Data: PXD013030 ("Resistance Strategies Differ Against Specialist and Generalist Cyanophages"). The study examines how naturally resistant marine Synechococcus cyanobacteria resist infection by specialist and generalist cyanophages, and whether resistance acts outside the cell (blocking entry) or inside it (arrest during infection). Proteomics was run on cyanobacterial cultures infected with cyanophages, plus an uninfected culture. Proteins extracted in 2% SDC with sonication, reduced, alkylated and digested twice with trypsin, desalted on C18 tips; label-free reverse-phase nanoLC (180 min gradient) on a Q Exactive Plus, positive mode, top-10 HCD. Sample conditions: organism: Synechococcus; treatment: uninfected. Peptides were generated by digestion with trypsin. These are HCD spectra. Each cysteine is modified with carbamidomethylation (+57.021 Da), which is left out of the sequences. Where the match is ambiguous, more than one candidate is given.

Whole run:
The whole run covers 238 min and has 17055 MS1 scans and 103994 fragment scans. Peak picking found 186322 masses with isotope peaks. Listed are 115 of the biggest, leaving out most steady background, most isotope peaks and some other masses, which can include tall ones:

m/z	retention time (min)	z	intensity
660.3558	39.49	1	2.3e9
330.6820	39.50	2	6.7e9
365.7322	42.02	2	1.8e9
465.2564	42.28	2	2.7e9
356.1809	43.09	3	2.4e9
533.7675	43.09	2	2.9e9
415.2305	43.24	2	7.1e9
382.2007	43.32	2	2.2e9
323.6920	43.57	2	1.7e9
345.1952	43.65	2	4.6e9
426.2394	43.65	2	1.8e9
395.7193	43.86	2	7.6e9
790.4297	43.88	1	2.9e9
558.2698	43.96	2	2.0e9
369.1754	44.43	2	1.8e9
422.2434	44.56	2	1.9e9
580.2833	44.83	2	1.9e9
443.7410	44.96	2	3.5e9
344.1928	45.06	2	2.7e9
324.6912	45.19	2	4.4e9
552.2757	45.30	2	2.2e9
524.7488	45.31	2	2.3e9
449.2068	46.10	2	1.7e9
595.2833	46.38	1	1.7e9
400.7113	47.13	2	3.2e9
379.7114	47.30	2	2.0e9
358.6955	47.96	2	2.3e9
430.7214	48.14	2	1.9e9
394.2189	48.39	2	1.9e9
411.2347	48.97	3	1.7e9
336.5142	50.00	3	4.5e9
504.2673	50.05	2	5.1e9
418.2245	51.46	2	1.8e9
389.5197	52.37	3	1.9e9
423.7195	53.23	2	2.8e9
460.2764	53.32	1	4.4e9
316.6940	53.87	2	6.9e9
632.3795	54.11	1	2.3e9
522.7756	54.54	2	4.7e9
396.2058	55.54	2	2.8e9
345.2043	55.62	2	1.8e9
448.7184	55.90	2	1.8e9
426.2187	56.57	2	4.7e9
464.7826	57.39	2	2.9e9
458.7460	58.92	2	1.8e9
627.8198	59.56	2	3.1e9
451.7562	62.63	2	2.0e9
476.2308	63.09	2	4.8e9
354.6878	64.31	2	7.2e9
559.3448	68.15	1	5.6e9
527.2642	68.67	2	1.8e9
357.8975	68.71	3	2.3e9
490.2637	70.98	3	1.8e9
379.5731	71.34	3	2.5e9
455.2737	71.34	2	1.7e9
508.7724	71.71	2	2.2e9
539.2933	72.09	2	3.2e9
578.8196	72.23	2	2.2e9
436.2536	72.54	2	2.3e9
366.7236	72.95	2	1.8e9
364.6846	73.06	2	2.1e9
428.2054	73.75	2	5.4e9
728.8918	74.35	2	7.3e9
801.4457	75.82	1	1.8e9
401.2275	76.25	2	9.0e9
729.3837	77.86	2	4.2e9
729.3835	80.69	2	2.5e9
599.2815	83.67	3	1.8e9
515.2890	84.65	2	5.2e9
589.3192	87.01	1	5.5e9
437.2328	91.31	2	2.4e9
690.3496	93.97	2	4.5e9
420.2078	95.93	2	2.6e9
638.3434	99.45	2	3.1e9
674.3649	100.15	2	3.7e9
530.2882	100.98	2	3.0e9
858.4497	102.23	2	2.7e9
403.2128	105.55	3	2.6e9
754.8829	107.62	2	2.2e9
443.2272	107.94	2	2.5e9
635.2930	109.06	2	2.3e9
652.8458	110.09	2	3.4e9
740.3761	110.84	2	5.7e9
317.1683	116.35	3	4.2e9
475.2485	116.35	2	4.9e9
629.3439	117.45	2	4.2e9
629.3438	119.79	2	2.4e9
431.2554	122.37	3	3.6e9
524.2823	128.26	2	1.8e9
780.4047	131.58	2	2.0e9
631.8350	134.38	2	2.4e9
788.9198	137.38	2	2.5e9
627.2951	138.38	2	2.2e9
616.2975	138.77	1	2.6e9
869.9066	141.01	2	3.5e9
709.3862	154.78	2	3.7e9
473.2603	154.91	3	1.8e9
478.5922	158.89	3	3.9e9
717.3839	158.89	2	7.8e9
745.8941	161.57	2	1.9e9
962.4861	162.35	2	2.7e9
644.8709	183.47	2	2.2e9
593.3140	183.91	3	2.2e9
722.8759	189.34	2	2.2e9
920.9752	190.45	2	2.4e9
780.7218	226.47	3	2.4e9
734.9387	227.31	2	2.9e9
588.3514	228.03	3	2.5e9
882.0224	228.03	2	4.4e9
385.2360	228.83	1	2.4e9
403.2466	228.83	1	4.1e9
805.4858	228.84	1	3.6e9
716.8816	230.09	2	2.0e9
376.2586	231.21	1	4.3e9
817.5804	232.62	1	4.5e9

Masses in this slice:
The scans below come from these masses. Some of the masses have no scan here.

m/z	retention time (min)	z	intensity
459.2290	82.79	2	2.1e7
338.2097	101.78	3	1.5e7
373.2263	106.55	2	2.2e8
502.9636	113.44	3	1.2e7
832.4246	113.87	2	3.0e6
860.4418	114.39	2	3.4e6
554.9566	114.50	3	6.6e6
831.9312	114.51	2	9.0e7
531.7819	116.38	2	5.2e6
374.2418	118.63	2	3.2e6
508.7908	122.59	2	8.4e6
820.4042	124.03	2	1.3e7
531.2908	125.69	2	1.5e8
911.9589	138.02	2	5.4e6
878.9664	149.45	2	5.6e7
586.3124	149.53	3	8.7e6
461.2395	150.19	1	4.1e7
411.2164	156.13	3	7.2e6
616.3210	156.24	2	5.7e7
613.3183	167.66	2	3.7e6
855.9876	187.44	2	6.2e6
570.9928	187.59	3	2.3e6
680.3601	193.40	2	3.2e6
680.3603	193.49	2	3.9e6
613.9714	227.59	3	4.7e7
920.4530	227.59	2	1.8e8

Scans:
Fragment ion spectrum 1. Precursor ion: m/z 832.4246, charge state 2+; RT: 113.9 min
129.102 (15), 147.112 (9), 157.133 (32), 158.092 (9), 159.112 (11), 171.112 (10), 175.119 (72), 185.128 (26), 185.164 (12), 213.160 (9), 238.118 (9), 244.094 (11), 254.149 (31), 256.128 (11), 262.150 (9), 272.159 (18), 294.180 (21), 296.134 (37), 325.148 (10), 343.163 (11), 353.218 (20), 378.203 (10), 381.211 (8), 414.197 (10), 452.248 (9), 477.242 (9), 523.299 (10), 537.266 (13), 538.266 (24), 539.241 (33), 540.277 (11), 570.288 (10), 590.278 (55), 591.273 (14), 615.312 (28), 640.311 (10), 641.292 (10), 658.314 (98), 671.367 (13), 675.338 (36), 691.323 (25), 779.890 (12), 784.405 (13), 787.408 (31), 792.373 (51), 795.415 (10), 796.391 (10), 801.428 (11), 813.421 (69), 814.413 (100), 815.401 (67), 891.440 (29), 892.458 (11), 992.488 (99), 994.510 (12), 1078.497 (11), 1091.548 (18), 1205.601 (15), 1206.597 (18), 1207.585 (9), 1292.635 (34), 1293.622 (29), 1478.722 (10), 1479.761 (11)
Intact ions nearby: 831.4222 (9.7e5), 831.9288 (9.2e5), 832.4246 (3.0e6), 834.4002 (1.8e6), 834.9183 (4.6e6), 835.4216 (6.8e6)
Assignment: AISVSNVTVTTPDGSSK isolated at M+1, high; alternatively AISVSN(+0.98)VTVTTPDGSSK, very low
Deamidation and a 13C precursor both add about 1 Da.
Peak annotations (top candidate): y1-H2O = 129.102, y1 = 147.112, a2 = 157.133, b2 = 185.128, b3-H2O = 254.149, b3 = 272.159, b4-H2O = 353.218, y4 = 378.203, y6 = 590.278, b7 = 671.367, y7 = 691.323, y16-H2O++ = 787.408, y8 = 792.373, y9 = 891.440, y10 = 992.488, y11 = 1091.548, y12 = 1205.601, y12 M+1 = 1206.597, y13 = 1292.635, y15 = 1478.722

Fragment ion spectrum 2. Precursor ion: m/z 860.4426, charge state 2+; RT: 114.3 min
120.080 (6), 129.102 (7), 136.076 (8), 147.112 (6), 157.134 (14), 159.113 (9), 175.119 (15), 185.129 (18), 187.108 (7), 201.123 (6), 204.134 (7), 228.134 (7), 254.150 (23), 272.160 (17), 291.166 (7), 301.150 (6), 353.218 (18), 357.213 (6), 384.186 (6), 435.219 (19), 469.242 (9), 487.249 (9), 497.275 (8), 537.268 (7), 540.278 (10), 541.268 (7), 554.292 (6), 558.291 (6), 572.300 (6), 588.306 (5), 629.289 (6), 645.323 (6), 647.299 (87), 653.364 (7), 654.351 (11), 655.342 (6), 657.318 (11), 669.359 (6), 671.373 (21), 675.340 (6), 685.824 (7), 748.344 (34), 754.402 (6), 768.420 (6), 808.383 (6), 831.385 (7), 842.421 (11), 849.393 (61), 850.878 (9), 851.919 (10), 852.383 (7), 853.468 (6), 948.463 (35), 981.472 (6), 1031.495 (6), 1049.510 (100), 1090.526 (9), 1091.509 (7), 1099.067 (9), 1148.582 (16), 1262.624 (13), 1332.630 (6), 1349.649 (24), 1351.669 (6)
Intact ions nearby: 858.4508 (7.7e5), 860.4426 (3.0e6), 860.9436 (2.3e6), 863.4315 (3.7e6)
Assignment: none found

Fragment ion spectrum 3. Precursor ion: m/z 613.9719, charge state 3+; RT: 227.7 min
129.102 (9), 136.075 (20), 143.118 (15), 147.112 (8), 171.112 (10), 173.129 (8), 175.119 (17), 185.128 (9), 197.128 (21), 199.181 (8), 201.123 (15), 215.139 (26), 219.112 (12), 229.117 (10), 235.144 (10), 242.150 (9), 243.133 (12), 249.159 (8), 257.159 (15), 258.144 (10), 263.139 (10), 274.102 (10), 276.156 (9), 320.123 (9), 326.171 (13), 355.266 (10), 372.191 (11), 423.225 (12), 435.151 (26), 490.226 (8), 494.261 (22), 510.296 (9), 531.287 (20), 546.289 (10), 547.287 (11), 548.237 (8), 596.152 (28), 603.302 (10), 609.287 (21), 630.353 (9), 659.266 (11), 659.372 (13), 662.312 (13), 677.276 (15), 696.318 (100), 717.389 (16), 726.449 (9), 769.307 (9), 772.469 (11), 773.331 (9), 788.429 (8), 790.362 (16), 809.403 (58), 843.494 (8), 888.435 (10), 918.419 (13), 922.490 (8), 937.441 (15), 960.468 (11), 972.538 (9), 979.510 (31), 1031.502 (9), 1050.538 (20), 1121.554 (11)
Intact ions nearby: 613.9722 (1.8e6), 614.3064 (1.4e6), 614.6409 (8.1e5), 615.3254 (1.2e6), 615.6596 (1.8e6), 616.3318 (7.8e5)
Assignment: EIFGDDIAGLISDAFEK, very high
Peak annotations: y1-H2O = 129.102, internal-GL-CO = 143.118, y1 = 147.112, internal-GL = 171.112, internal-IS-CO = 173.129, internal-IA = 185.128, internal-IS = 201.123, a2 = 215.139, internal-AF = 219.112, internal-DI = 229.117, internal-IAG = 242.150, b2 = 243.133, y2-H2O = 258.144, internal-SDA = 274.102, y2 = 276.156, internal-FGD = 320.123, b3-H2O = 372.191, y3 = 423.225, internal-FGDD = 435.151, y4 = 494.261, y5 = 609.287, b6-H2O = 659.266, b6 = 677.276, y6 = 696.318, b7 = 790.362, y7 = 809.403, b9 = 918.419, y8 = 922.490, y9 = 979.510, b10 = 1031.502, y10 = 1050.538

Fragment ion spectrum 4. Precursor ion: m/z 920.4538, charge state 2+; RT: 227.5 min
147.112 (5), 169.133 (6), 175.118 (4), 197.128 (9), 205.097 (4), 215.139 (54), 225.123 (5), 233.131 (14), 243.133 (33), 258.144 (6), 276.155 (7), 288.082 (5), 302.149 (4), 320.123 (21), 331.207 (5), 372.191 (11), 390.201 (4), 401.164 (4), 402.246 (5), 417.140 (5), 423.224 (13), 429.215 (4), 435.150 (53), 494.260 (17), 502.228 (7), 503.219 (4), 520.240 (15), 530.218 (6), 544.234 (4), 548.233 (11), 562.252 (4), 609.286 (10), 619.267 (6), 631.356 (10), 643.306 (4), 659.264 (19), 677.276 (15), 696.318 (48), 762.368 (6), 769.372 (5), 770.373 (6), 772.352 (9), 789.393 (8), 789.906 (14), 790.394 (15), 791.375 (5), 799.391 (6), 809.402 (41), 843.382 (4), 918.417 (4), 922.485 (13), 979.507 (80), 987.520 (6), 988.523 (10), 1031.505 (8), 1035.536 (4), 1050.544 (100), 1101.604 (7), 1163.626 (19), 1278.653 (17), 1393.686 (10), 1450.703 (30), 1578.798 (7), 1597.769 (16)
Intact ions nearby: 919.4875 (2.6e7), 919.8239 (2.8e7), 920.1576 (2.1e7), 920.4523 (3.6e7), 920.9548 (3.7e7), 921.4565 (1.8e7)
The same neutral mass as scan 3, at another charge and at about the same time. Shared peaks include that scan's y3, y4, y5, y6, y7, y8, y9 and y10.
Assignment: EIFGDDIAGLISDAFEK, very high
Peak annotations: y1 = 147.112, internal-FG = 205.097, a2 = 215.139, b2-H2O = 225.123, b2 = 243.133, y2-H2O = 258.144, y2 = 276.155, internal-GDD = 288.082, internal-FGD = 320.123, b3-H2O = 372.191, b3 = 390.201, internal-GDDI = 401.164, y3 = 423.224, b4-H2O = 429.215, internal-FGDD = 435.150, y4 = 494.260, b5-H2O = 544.234, b5 = 562.252, y5 = 609.286, b6-H2O = 659.264, b6 = 677.276, y6 = 696.318, b7-H2O = 772.352, y15++ = 799.391, y7 = 809.402, b8-H2O = 843.382, b9 = 918.417, y8 = 922.485, y9 = 979.507, b10 = 1031.505, y10 = 1050.544, y11 = 1163.626, y12 = 1278.653, y13 = 1393.686, y14 = 1450.703, y15 = 1597.769

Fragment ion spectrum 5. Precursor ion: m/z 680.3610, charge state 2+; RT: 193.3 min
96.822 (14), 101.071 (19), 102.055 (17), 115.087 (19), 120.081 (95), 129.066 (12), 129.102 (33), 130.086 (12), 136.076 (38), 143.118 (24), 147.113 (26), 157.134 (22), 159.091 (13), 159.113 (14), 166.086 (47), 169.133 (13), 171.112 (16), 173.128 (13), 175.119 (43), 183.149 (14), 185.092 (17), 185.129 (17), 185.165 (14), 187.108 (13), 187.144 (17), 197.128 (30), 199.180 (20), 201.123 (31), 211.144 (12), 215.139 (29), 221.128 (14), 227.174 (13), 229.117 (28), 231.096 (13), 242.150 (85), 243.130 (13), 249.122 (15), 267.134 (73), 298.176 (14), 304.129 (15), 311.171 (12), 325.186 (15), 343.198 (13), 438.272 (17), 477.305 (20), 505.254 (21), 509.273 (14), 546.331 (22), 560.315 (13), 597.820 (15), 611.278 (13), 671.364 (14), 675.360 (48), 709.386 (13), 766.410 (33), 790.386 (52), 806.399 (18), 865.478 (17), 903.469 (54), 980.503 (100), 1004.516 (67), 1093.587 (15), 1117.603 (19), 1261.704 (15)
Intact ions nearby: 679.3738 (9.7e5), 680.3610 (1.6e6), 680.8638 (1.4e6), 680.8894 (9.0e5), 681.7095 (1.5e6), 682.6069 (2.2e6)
Assignment: VPTPNVSAVDLTF, very high
Peak annotations: imm(F) = 120.081, y1 = 166.086, a2 = 169.133, b2 = 197.128, y2-H2O = 249.122, y2 = 267.134, b3 = 298.176, internal-PNV = 311.171, b5 = 509.273, b8 = 766.410, b9 = 865.478, b10 = 980.503, b11 = 1093.587

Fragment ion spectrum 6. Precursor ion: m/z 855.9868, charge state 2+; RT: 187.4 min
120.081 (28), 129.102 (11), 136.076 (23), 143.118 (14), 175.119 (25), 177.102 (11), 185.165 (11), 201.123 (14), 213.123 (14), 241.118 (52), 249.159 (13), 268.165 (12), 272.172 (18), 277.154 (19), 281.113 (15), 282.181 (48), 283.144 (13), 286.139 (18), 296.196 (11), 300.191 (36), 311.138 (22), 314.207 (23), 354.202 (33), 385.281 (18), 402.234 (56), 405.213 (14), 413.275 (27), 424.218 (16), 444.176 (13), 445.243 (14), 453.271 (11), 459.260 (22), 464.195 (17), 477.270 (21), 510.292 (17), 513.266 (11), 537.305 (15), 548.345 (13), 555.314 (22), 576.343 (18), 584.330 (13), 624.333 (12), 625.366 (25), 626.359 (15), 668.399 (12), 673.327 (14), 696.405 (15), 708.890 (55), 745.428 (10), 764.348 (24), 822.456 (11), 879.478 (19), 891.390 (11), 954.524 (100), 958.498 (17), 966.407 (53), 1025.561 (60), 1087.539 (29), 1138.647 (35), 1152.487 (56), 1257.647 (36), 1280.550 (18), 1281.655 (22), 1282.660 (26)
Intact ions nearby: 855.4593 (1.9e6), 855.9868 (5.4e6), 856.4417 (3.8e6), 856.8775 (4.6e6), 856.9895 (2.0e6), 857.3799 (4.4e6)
Assignment: ATLSSLLAPDLVQPGTK, high
Peak annotations: y1-H2O = 129.102, b3-H2O = 268.165, internal-LAP = 282.181, internal-SLL-H2O = 296.196, internal-SLL = 314.207, y4 = 402.234, y5-NH3 = 513.266, b6-H2O = 555.314, b7-H2O = 668.399, y9 = 954.524, y10 = 1025.561, y11 = 1138.647

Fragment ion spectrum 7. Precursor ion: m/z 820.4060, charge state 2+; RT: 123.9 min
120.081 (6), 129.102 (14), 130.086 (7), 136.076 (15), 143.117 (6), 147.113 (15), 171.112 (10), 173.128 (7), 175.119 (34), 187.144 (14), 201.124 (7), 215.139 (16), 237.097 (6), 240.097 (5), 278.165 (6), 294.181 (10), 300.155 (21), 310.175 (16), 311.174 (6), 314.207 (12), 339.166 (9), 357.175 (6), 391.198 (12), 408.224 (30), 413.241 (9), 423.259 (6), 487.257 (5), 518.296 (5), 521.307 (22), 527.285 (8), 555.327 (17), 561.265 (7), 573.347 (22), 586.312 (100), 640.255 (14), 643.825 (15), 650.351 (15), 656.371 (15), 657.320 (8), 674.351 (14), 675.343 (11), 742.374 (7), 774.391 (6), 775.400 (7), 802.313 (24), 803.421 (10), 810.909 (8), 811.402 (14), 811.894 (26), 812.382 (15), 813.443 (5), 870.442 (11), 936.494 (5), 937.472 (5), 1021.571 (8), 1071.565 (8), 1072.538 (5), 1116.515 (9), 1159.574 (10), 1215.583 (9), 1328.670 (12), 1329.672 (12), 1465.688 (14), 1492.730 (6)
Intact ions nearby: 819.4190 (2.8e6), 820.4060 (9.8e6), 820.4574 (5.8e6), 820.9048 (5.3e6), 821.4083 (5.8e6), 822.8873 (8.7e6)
Assignment: (-17.03)-QLEDNGIQADRLER, high
Peak annotations: y1 = 175.119, y4 = 573.347, y10++ = 586.312, b6 = 640.255, y11++ = 643.825, precursor-H2O++ = 811.402, precursor-NH3++ = 811.894, y7-NH3 = 870.442, b13 = 1465.688

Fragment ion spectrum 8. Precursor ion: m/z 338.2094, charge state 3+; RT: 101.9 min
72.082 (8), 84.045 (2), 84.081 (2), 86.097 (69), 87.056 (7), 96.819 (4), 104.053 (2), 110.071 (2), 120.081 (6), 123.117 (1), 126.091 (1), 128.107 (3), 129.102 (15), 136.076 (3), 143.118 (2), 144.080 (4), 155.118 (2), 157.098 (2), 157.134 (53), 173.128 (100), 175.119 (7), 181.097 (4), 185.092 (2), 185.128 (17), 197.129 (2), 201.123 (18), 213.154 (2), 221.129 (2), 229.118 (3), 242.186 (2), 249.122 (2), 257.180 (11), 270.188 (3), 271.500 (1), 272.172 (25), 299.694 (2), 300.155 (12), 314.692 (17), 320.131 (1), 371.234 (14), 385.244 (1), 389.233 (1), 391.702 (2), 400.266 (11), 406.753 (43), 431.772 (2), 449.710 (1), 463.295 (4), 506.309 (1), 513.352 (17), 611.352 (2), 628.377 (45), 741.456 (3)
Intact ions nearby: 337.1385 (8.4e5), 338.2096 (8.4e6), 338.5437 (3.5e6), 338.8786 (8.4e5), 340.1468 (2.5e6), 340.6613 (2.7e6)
Assignment: SLAIDLKPR, very high
Peak annotations: imm(K-NH3) = 84.081, imm(L/I) = 86.097, internal-LA-CO = 157.134, a2 = 173.128, y1 = 175.119, internal-LA = 185.128, b2 = 201.123, internal-ID = 229.118, internal-LK = 242.186, y4++ = 257.180, y2 = 272.172, internal-AID = 300.155, y5++ = 314.692, b4 = 385.244, y3 = 400.266, y7++ = 406.753, y8++ = 463.295, y4 = 513.352, y5-NH3 = 611.352, y5 = 628.377, b7 = 741.456

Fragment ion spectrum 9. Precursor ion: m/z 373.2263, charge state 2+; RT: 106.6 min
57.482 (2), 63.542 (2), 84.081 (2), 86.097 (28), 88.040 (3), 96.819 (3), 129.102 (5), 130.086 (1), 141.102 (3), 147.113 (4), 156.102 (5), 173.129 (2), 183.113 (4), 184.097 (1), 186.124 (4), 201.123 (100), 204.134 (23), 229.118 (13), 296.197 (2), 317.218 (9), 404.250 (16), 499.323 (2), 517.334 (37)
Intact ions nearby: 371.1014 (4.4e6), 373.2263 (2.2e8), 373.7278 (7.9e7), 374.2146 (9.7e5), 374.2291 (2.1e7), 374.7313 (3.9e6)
Assignment: DILSIGK, high
Peak annotations: imm(K-NH3) = 84.081, imm(L/I) = 86.097, a1 = 88.040, y1-H2O = 129.102, y1-NH3 = 130.086, y1 = 147.113, y2-H2O = 186.124, a2 = 201.123, y2 = 204.134, b2 = 229.118, y3 = 317.218, y4 = 404.250, y5-H2O = 499.323, y5 = 517.334

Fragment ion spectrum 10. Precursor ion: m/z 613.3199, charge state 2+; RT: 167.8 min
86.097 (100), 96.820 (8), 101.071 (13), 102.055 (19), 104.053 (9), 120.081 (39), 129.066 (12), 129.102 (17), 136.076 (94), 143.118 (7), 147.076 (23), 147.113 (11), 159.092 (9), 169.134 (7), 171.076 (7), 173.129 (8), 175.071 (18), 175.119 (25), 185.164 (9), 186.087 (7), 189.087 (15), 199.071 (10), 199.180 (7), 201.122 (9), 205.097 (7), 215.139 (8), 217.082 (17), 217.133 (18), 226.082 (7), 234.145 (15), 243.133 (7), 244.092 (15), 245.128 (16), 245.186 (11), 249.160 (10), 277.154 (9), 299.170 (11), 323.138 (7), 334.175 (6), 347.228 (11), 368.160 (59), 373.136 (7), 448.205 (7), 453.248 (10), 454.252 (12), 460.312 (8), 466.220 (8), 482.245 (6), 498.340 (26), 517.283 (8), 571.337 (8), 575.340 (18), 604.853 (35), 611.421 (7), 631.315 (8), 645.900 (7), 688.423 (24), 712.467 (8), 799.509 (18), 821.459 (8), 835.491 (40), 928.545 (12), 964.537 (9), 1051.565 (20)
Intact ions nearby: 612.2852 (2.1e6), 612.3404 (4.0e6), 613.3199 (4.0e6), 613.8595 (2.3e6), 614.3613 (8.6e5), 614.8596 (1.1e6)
Assignment: SSSEFLDIISK, very high
Peak annotations: imm(L/I) = 86.097, imm(E) = 102.055, imm(F) = 120.081, y1-H2O = 129.102, a2 = 147.076, y1 = 147.113, b2 = 175.071, y2 = 234.145, b3-H2O = 244.092, y3 = 347.228, b4-H2O = 373.136, y4 = 460.312, y9-H2O++ = 517.283, y5 = 575.340, y6 = 688.423, y7 = 835.491, y8 = 964.537, y9 = 1051.565
Likely interfering peptide: QGLESTLPLLR (2+, m/z 613.86): y1 = 175.119, b2 = 186.087, b3 = 299.170, y4 = 498.340, y5 = 611.421, y6 = 712.467, y8 = 928.545

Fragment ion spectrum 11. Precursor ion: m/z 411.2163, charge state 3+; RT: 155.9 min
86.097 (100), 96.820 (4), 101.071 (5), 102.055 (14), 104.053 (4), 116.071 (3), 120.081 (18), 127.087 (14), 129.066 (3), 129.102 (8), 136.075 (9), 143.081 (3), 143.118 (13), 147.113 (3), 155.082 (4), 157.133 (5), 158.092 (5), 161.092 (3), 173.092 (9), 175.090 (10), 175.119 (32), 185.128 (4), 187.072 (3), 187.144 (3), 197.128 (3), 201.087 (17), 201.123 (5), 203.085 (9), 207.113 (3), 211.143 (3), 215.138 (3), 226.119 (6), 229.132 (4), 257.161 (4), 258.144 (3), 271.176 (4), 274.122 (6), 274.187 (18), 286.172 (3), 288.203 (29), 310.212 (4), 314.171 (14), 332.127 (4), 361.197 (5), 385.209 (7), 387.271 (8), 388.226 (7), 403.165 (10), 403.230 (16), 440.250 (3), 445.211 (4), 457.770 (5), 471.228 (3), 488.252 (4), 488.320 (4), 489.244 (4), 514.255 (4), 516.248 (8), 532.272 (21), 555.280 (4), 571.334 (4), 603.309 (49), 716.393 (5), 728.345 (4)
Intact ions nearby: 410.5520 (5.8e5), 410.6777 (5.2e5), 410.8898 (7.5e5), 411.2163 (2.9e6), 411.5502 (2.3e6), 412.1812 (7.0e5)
Assignment: AMAELIAEEVR, very high
Peak annotations: imm(L/I) = 86.097, imm(E) = 102.055, imm(M) = 104.053, internal-IA-CO = 157.133, y1-NH3 = 158.092, internal-AE-CO = 173.092, a2 = 175.090, y1 = 175.119, internal-IA = 185.128, internal-AE = 201.087, b2 = 203.085, y2-NH3 = 257.161, b3 = 274.122, y2 = 274.187, internal-AEL = 314.171, internal-MAE = 332.127, b4 = 403.165, y3 = 403.230, internal-MAEL = 445.211, a5 = 488.252, b5 = 516.248, y4 = 532.272, y5 = 603.309, y6 = 716.393

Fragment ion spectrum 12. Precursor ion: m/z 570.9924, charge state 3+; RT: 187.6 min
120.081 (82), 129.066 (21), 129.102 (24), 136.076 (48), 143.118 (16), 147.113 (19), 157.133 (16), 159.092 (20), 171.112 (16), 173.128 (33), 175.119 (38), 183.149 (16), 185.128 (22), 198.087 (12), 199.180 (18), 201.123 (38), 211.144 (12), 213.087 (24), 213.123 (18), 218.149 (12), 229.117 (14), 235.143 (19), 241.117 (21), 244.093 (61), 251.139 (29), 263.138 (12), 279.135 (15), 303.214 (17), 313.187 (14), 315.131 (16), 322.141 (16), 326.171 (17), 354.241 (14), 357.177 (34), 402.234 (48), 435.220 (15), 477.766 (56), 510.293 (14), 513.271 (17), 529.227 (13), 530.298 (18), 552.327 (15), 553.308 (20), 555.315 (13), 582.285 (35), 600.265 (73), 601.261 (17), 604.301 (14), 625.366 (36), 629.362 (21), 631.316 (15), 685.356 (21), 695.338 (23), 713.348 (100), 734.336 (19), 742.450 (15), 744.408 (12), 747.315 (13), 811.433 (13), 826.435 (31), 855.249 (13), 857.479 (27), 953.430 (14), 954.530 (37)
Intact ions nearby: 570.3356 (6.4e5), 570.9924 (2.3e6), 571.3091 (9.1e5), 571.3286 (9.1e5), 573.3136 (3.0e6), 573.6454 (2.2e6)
Assignment: ATLSSLLAPDLVQPGTK, high
Peak annotations: y1-H2O = 129.102, y1 = 147.113, y4 = 402.234, y9++ = 477.766, y5-NH3 = 513.271, y5 = 530.298, b6-H2O = 555.315, y6 = 629.362, y7 = 742.450, y8 = 857.479, y9 = 954.530

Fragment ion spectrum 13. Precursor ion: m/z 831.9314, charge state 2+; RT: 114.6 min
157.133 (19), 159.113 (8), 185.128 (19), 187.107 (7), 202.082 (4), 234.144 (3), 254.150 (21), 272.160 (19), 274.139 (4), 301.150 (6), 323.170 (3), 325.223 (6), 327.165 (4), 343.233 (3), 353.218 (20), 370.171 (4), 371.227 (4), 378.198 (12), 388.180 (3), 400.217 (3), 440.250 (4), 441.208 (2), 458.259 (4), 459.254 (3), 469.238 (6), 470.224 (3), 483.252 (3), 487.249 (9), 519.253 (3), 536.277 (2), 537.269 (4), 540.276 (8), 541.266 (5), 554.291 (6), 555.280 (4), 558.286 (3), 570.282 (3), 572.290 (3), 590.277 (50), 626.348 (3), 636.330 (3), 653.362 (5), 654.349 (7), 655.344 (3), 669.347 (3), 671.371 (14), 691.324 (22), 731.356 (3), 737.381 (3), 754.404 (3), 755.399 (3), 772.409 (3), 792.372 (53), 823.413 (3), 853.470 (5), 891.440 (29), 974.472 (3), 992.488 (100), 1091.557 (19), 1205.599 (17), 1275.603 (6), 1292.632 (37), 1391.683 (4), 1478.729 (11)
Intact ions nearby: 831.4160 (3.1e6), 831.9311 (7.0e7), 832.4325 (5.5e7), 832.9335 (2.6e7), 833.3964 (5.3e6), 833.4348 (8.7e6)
Assignment: AISVSNVTVTTPDGSSK, very high
Peak annotations: a2 = 157.133, internal-SV-CO = 159.113, b2 = 185.128, internal-SV = 187.107, internal-SN = 202.082, y2 = 234.144, b3-H2O = 254.150, b3 = 272.160, internal-SVS = 274.139, internal-VSN = 301.150, a4 = 343.233, b4-H2O = 353.218, b4 = 371.227, y4 = 378.198, y8-NH3++ = 388.180, internal-VSNV = 400.217, b5-H2O = 440.250, b5 = 458.259, b6-H2O = 554.291, b6-NH3 = 555.280, y6 = 590.277, b7-H2O = 653.362, b7-NH3 = 654.349, b7 = 671.371, y7 = 691.324, y15-NH3++ = 731.356, b8-H2O = 754.404, y8 = 792.372, precursor-NH3++ = 823.413, b9-H2O = 853.470, y9 = 891.440, y10-H2O = 974.472, y10 = 992.488, y11 = 1091.557, y12 = 1205.599, y13-NH3 = 1275.603, y13 = 1292.632, y15 = 1478.729

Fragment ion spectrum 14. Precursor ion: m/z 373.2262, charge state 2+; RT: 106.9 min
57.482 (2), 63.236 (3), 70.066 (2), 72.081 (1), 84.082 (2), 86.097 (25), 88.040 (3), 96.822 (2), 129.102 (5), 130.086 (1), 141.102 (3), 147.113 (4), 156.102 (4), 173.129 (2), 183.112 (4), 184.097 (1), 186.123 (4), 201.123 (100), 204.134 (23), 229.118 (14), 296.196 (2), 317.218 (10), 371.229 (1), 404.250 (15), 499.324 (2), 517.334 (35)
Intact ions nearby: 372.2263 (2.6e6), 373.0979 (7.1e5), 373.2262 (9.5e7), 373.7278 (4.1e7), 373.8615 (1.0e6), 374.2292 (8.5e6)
Same precursor as scan 9 and at about the same time. Shared peaks include that scan's b2, y1, y2, y3, y4 and y5.
Assignment: DILSIGK, high
Peak annotations: imm(K-NH3) = 84.082, imm(L/I) = 86.097, a1 = 88.040, y1-H2O = 129.102, y1-NH3 = 130.086, y1 = 147.113, y2-H2O = 186.123, a2 = 201.123, y2 = 204.134, b2 = 229.118, y3 = 317.218, internal-LSIG = 371.229, y4 = 404.250, y5-H2O = 499.324, y5 = 517.334

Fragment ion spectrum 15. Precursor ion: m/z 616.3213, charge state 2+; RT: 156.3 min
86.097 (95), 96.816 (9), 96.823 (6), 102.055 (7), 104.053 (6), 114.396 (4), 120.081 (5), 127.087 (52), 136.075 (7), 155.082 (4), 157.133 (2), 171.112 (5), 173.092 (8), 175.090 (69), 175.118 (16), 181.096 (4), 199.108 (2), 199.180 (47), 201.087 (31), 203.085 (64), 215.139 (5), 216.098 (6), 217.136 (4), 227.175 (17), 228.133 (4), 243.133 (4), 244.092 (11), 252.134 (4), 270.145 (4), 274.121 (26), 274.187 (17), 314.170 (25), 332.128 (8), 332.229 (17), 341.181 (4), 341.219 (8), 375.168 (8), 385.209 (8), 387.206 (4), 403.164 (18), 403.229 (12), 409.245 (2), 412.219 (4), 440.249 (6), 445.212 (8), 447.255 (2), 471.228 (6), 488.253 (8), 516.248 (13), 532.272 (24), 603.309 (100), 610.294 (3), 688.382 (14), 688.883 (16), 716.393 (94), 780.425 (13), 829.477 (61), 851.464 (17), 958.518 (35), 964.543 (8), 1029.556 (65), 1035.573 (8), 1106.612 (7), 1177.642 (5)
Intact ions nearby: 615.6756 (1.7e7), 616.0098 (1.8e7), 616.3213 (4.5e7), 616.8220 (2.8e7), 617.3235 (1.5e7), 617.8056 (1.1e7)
Same neutral mass as scan 11, at another charge and at about the same time. Shared peaks include scan 11's b4, b5, y1, y2, y3, y4, y5 and y6.
Assignment: AMAELIAEEVR, very high
Peak annotations: imm(L/I) = 86.097, imm(E) = 102.055, imm(M) = 104.053, internal-AE-CO = 173.092, a2 = 175.090, y1 = 175.118, internal-LI-CO = 199.180, internal-AE = 201.087, b2 = 203.085, internal-EL-CO = 215.139, internal-LI = 227.175, internal-EL = 243.133, b3 = 274.121, y2 = 274.187, internal-AEL = 314.170, internal-MAE = 332.128, a4 = 375.168, b4 = 403.164, y3 = 403.229, internal-MAEL = 445.212, a5 = 488.253, b5 = 516.248, y4 = 532.272, y5 = 603.309, y6 = 716.393, y7 = 829.477, y8 = 958.518, y9 = 1029.556

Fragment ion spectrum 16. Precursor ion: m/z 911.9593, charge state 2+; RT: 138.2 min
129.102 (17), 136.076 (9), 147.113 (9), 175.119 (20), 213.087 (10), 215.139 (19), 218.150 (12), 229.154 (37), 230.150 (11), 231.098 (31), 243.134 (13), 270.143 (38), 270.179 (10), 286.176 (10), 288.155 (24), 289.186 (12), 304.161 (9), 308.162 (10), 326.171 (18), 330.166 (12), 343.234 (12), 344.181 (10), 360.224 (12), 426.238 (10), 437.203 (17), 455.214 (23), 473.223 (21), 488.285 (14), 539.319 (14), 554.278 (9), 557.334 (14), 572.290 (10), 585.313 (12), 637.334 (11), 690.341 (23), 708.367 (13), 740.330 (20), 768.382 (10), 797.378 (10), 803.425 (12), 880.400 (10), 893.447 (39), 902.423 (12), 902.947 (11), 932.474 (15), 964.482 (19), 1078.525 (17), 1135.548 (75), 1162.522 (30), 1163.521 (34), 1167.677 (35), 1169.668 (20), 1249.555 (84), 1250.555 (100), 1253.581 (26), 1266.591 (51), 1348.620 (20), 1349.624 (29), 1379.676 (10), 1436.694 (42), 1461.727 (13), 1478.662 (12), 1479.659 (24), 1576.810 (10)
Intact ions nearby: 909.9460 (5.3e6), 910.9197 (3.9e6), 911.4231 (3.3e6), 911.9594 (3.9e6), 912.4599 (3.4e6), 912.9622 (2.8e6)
Assignment: TSVVGLMGNAGQANYAAAK, very high
Peak annotations: y1-H2O = 129.102, imm(Y) = 136.076, y1 = 147.113, y2 = 218.150, b3-H2O = 270.143, internal-VGL = 270.179, internal-SVV = 286.176, b3 = 288.155, y3 = 289.186, y4 = 360.224, b5-H2O = 426.238, b6-H2O = 539.319, b6 = 557.334, y6 = 637.334, y14++ = 690.341, y7 = 708.367, y16++ = 768.382, y9 = 893.447, precursor-H2O++ = 902.947, y10 = 964.482, y11 = 1078.525, y12 = 1135.548, y13-NH3 = 1249.555, y13-NH3 M+1 = 1250.555, y13 = 1266.591, y14 = 1379.676, y15 = 1436.694

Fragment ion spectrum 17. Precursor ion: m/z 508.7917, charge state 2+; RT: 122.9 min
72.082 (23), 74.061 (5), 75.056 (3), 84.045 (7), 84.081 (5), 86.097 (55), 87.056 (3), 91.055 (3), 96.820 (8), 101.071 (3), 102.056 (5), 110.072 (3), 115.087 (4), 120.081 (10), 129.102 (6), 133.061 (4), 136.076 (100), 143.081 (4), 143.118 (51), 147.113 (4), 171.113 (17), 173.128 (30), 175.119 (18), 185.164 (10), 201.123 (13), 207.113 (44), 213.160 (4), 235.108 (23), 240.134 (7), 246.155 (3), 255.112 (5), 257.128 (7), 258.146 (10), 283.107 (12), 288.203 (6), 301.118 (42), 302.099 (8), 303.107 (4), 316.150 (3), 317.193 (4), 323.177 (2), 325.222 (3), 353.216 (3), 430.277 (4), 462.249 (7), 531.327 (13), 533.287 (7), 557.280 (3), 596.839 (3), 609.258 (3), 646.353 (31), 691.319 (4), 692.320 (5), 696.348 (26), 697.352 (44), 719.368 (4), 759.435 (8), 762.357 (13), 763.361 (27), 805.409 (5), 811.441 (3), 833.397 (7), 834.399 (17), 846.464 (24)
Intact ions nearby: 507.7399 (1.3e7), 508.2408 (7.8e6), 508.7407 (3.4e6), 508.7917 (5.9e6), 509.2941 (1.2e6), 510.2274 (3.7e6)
Assignment: GISIDTIAAR, very high
Peak annotations: imm(T) = 74.061, imm(L/I) = 86.097, a2 = 143.118, b2 = 171.113, y1 = 175.119, b3-H2O = 240.134, y2 = 246.155, b3 = 258.146, internal-SID = 316.150, y3 = 317.193, b4-H2O = 353.216, y4 = 430.277, y5 = 531.327, y6 = 646.353, y7 = 759.435, y8 = 846.464

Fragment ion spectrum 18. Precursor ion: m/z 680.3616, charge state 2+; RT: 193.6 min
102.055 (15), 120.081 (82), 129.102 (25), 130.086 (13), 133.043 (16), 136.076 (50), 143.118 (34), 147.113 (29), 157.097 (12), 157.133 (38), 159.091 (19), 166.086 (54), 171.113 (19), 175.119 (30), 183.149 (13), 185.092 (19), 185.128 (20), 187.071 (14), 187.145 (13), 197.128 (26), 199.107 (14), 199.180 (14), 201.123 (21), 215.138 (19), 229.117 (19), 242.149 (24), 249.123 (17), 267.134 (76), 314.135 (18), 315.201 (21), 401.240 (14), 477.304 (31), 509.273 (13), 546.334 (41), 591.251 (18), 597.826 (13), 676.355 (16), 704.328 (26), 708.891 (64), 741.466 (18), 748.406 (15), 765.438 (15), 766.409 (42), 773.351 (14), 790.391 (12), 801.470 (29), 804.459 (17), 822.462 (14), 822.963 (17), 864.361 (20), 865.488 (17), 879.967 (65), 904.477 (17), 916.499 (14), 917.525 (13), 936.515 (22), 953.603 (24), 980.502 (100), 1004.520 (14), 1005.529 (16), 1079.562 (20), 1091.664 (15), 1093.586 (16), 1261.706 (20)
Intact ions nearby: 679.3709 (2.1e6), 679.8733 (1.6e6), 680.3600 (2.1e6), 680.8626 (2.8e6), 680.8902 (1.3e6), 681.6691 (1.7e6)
Same precursor as scan 5 and at about the same time. Recurring here: that scan's b2, b5, b8, b10, b11, y1 and y2.
Assignment: VPTPNVSAVDLTF, very high
Peak annotations: imm(F) = 120.081, y1 = 166.086, b2 = 197.128, y2-H2O = 249.123, y2 = 267.134, b5 = 509.273, b8 = 766.409, b10 = 980.502, b11 = 1093.586

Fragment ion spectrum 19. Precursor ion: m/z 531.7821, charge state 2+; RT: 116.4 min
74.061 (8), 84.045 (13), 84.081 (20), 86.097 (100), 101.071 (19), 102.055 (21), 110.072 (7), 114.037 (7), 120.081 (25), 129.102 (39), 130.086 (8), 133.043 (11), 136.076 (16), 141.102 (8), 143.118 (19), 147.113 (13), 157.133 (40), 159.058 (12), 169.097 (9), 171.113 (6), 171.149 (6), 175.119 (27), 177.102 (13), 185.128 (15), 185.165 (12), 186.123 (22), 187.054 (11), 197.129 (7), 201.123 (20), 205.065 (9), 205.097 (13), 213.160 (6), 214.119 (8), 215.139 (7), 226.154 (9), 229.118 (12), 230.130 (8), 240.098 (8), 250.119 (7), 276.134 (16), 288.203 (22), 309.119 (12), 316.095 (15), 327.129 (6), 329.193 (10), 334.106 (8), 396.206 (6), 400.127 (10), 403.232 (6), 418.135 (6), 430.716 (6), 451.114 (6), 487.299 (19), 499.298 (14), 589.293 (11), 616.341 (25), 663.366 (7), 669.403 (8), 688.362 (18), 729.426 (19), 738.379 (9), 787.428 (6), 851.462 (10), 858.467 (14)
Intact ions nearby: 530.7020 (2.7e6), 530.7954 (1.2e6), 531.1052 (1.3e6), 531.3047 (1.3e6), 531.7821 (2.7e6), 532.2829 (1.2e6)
Assignment: ALQEAFN(+0.98)LR, very low
Peak annotations: imm(E-H2O) = 84.045, imm(L/I) = 86.097, imm(Q) = 101.071, imm(E) = 102.055, imm(F) = 120.081, a2 = 157.133, y1 = 175.119, b2 = 185.128, y2 = 288.203, y3 = 403.232, y7-H2O++ = 430.716

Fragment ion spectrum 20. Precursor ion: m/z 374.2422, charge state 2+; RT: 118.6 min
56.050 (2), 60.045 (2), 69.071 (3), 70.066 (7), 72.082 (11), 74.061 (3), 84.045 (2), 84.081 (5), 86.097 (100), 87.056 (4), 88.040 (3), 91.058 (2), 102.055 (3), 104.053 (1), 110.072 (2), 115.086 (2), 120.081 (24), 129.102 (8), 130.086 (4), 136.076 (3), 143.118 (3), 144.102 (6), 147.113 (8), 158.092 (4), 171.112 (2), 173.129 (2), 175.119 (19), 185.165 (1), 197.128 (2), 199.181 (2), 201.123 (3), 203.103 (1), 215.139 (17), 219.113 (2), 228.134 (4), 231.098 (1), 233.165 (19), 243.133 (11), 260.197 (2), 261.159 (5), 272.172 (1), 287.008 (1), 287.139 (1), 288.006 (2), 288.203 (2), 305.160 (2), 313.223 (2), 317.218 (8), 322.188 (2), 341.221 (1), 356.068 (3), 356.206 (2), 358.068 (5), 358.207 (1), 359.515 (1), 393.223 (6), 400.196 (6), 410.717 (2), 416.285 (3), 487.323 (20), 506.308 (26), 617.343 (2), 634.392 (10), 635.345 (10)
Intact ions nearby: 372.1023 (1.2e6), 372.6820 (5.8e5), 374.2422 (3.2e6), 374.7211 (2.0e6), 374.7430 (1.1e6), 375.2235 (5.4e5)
Assignment: LFAVGLK, very high
Peak annotations: imm(V) = 72.082, imm(K-NH3) = 84.081, imm(L/I) = 86.097, imm(F) = 120.081, y1-H2O = 129.102, y1-NH3 = 130.086, internal-AV-CO = 143.118, y1 = 147.113, internal-AV = 171.112, internal-FA = 219.113, internal-AVG = 228.134, a2 = 233.165, y2 = 260.197, b2 = 261.159, y3 = 317.218, internal-AVGL = 341.221, y4 = 416.285, y5 = 487.323, y6 = 634.392

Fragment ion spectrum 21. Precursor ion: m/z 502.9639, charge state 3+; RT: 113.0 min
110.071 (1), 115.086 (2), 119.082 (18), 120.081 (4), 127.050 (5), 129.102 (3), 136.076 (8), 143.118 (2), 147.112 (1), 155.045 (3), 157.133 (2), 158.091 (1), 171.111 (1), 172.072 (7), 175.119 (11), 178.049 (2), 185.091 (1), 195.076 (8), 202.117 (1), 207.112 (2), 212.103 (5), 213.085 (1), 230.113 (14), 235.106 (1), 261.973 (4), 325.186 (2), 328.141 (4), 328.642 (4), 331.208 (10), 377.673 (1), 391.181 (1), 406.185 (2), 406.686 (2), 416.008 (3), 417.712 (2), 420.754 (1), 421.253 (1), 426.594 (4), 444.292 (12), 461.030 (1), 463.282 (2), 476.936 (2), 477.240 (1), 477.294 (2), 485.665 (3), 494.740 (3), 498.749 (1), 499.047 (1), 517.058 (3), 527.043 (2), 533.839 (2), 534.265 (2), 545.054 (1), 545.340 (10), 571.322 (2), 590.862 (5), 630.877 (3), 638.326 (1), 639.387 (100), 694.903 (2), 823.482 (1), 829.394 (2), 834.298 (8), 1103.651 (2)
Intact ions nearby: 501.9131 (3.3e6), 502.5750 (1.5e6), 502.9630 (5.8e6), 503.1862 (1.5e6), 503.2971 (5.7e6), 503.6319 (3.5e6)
Assignment: TQPNLLIRPAVER, very high
Peak annotations: internal-AV-CO = 143.118, y1-NH3 = 158.091, internal-AV = 171.111, y1 = 175.119, y3++ = 202.117, b2-H2O = 212.103, b2-NH3 = 213.085, b2 = 230.113, internal-PNL = 325.186, y7++ = 420.754, y7++ M+1 = 421.253, y11+++ = 426.594, y8++ = 477.294, y9++ = 533.839, y5 = 571.322, y10++ = 590.862, y11-NH3++ = 630.877, y11++ = 639.387, y12-NH3++ = 694.903, y7-NH3 = 823.482

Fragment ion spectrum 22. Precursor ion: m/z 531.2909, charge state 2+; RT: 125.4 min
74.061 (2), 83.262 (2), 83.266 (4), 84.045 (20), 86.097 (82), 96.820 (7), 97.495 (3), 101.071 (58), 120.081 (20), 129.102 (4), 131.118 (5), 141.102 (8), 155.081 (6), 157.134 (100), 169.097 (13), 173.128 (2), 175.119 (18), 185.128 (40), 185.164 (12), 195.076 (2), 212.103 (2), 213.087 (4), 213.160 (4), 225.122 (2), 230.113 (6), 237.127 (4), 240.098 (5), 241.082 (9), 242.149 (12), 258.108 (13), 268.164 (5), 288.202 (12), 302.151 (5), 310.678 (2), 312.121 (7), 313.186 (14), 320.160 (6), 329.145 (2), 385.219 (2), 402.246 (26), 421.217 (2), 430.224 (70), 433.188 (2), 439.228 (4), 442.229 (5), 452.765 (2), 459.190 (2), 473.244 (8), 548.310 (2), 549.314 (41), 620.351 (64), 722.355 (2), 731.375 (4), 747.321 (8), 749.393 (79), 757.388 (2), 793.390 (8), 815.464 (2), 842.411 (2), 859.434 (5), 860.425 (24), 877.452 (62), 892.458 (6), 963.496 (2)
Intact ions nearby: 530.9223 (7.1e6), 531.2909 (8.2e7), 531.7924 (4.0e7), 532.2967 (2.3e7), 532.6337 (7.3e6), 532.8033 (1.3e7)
Assignment: ALQEAFNLR, very high
Peak annotations: imm(E-H2O) = 84.045, imm(L/I) = 86.097, imm(Q) = 101.071, imm(F) = 120.081, a2 = 157.134, y1 = 175.119, b2 = 185.128, internal-QE-CO = 230.113, internal-QE-H2O = 240.098, internal-LQ = 242.149, internal-QE = 258.108, y2 = 288.202, y5++ = 310.678, b3 = 313.186, internal-QEA = 329.145, y3-NH3 = 385.219, y3 = 402.246, y7-H2O++ = 430.224, y7++ = 439.228, b4 = 442.229, y4 = 549.314, y5 = 620.351, y6 = 749.393, y7-H2O = 859.434, y7-NH3 = 860.425, y7 = 877.452

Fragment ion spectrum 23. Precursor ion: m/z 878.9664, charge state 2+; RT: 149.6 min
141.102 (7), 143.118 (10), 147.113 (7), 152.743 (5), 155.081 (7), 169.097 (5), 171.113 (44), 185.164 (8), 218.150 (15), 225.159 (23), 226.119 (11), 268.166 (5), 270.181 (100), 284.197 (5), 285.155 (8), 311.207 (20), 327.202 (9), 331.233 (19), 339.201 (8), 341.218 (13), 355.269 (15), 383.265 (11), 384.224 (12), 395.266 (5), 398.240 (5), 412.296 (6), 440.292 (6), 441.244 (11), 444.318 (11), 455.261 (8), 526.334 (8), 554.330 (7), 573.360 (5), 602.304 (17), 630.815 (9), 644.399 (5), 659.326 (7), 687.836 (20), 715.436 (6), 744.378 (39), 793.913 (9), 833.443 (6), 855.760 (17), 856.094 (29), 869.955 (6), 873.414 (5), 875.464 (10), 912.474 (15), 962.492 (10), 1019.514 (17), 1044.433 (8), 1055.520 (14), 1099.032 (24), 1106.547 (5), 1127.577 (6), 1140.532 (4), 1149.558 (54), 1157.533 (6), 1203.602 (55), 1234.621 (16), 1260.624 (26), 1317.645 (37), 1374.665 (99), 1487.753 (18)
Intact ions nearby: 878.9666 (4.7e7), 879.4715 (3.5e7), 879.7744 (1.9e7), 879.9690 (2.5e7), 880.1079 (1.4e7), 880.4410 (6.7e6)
Assignment: VAVIGGGPSGSCAAEILAK, very high
Peak annotations: a2 = 143.118, y1 = 147.113, internal-GP = 155.081, b2 = 171.113, y2 = 218.150, b3 = 270.181, internal-AVI = 284.197, internal-IGGG = 285.155, internal-VIGG = 327.202, y3 = 331.233, internal-AVIG = 341.218, a4 = 355.269, b4 = 383.265, y4 = 444.318, a7 = 526.334, b7 = 554.330, y5 = 573.360, y12++ = 602.304, y13++ = 630.815, y6 = 644.399, y14++ = 659.326, y15++ = 687.836, y7 = 715.436, y16++ = 744.378, y17++ = 793.913, precursor-H2O++ = 869.955, y8 = 875.464, y9 = 962.492, y10 = 1019.514, y11 = 1106.547, y12 = 1203.602, y13 = 1260.624, y14 = 1317.645, y15 = 1374.665, y16 = 1487.753

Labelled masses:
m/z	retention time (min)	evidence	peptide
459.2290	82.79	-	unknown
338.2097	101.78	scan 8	SLAIDLKPR
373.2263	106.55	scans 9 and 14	DILSIGK
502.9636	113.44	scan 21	TQPNLLIRPAVER
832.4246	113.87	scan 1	AISVSNVTVTTPDGSSK isolated at M+1
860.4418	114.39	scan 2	unknown
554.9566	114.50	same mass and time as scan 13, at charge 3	AISVSNVTVTTPDGSSK
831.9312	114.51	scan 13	AISVSNVTVTTPDGSSK
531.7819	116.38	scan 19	ALQEAFN(+0.98)LR (only a guess)
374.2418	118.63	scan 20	LFAVGLK
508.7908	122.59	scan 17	GISIDTIAAR
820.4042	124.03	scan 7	(-17.03)-QLEDNGIQADRLER
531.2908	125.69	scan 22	ALQEAFNLR
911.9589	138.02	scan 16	TSVVGLMGNAGQANYAAAK
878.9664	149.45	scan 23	VAVIGGGPSGSCAAEILAK
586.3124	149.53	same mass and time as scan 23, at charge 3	VAVIGGGPSGSCAAEILAK
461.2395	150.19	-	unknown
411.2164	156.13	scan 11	AMAELIAEEVR
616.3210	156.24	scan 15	AMAELIAEEVR
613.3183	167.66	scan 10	SSSEFLDIISK
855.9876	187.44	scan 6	ATLSSLLAPDLVQPGTK
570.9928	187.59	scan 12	ATLSSLLAPDLVQPGTK
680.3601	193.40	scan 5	VPTPNVSAVDLTF
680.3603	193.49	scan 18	VPTPNVSAVDLTF
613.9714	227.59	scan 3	EIFGDDIAGLISDAFEK
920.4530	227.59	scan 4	EIFGDDIAGLISDAFEK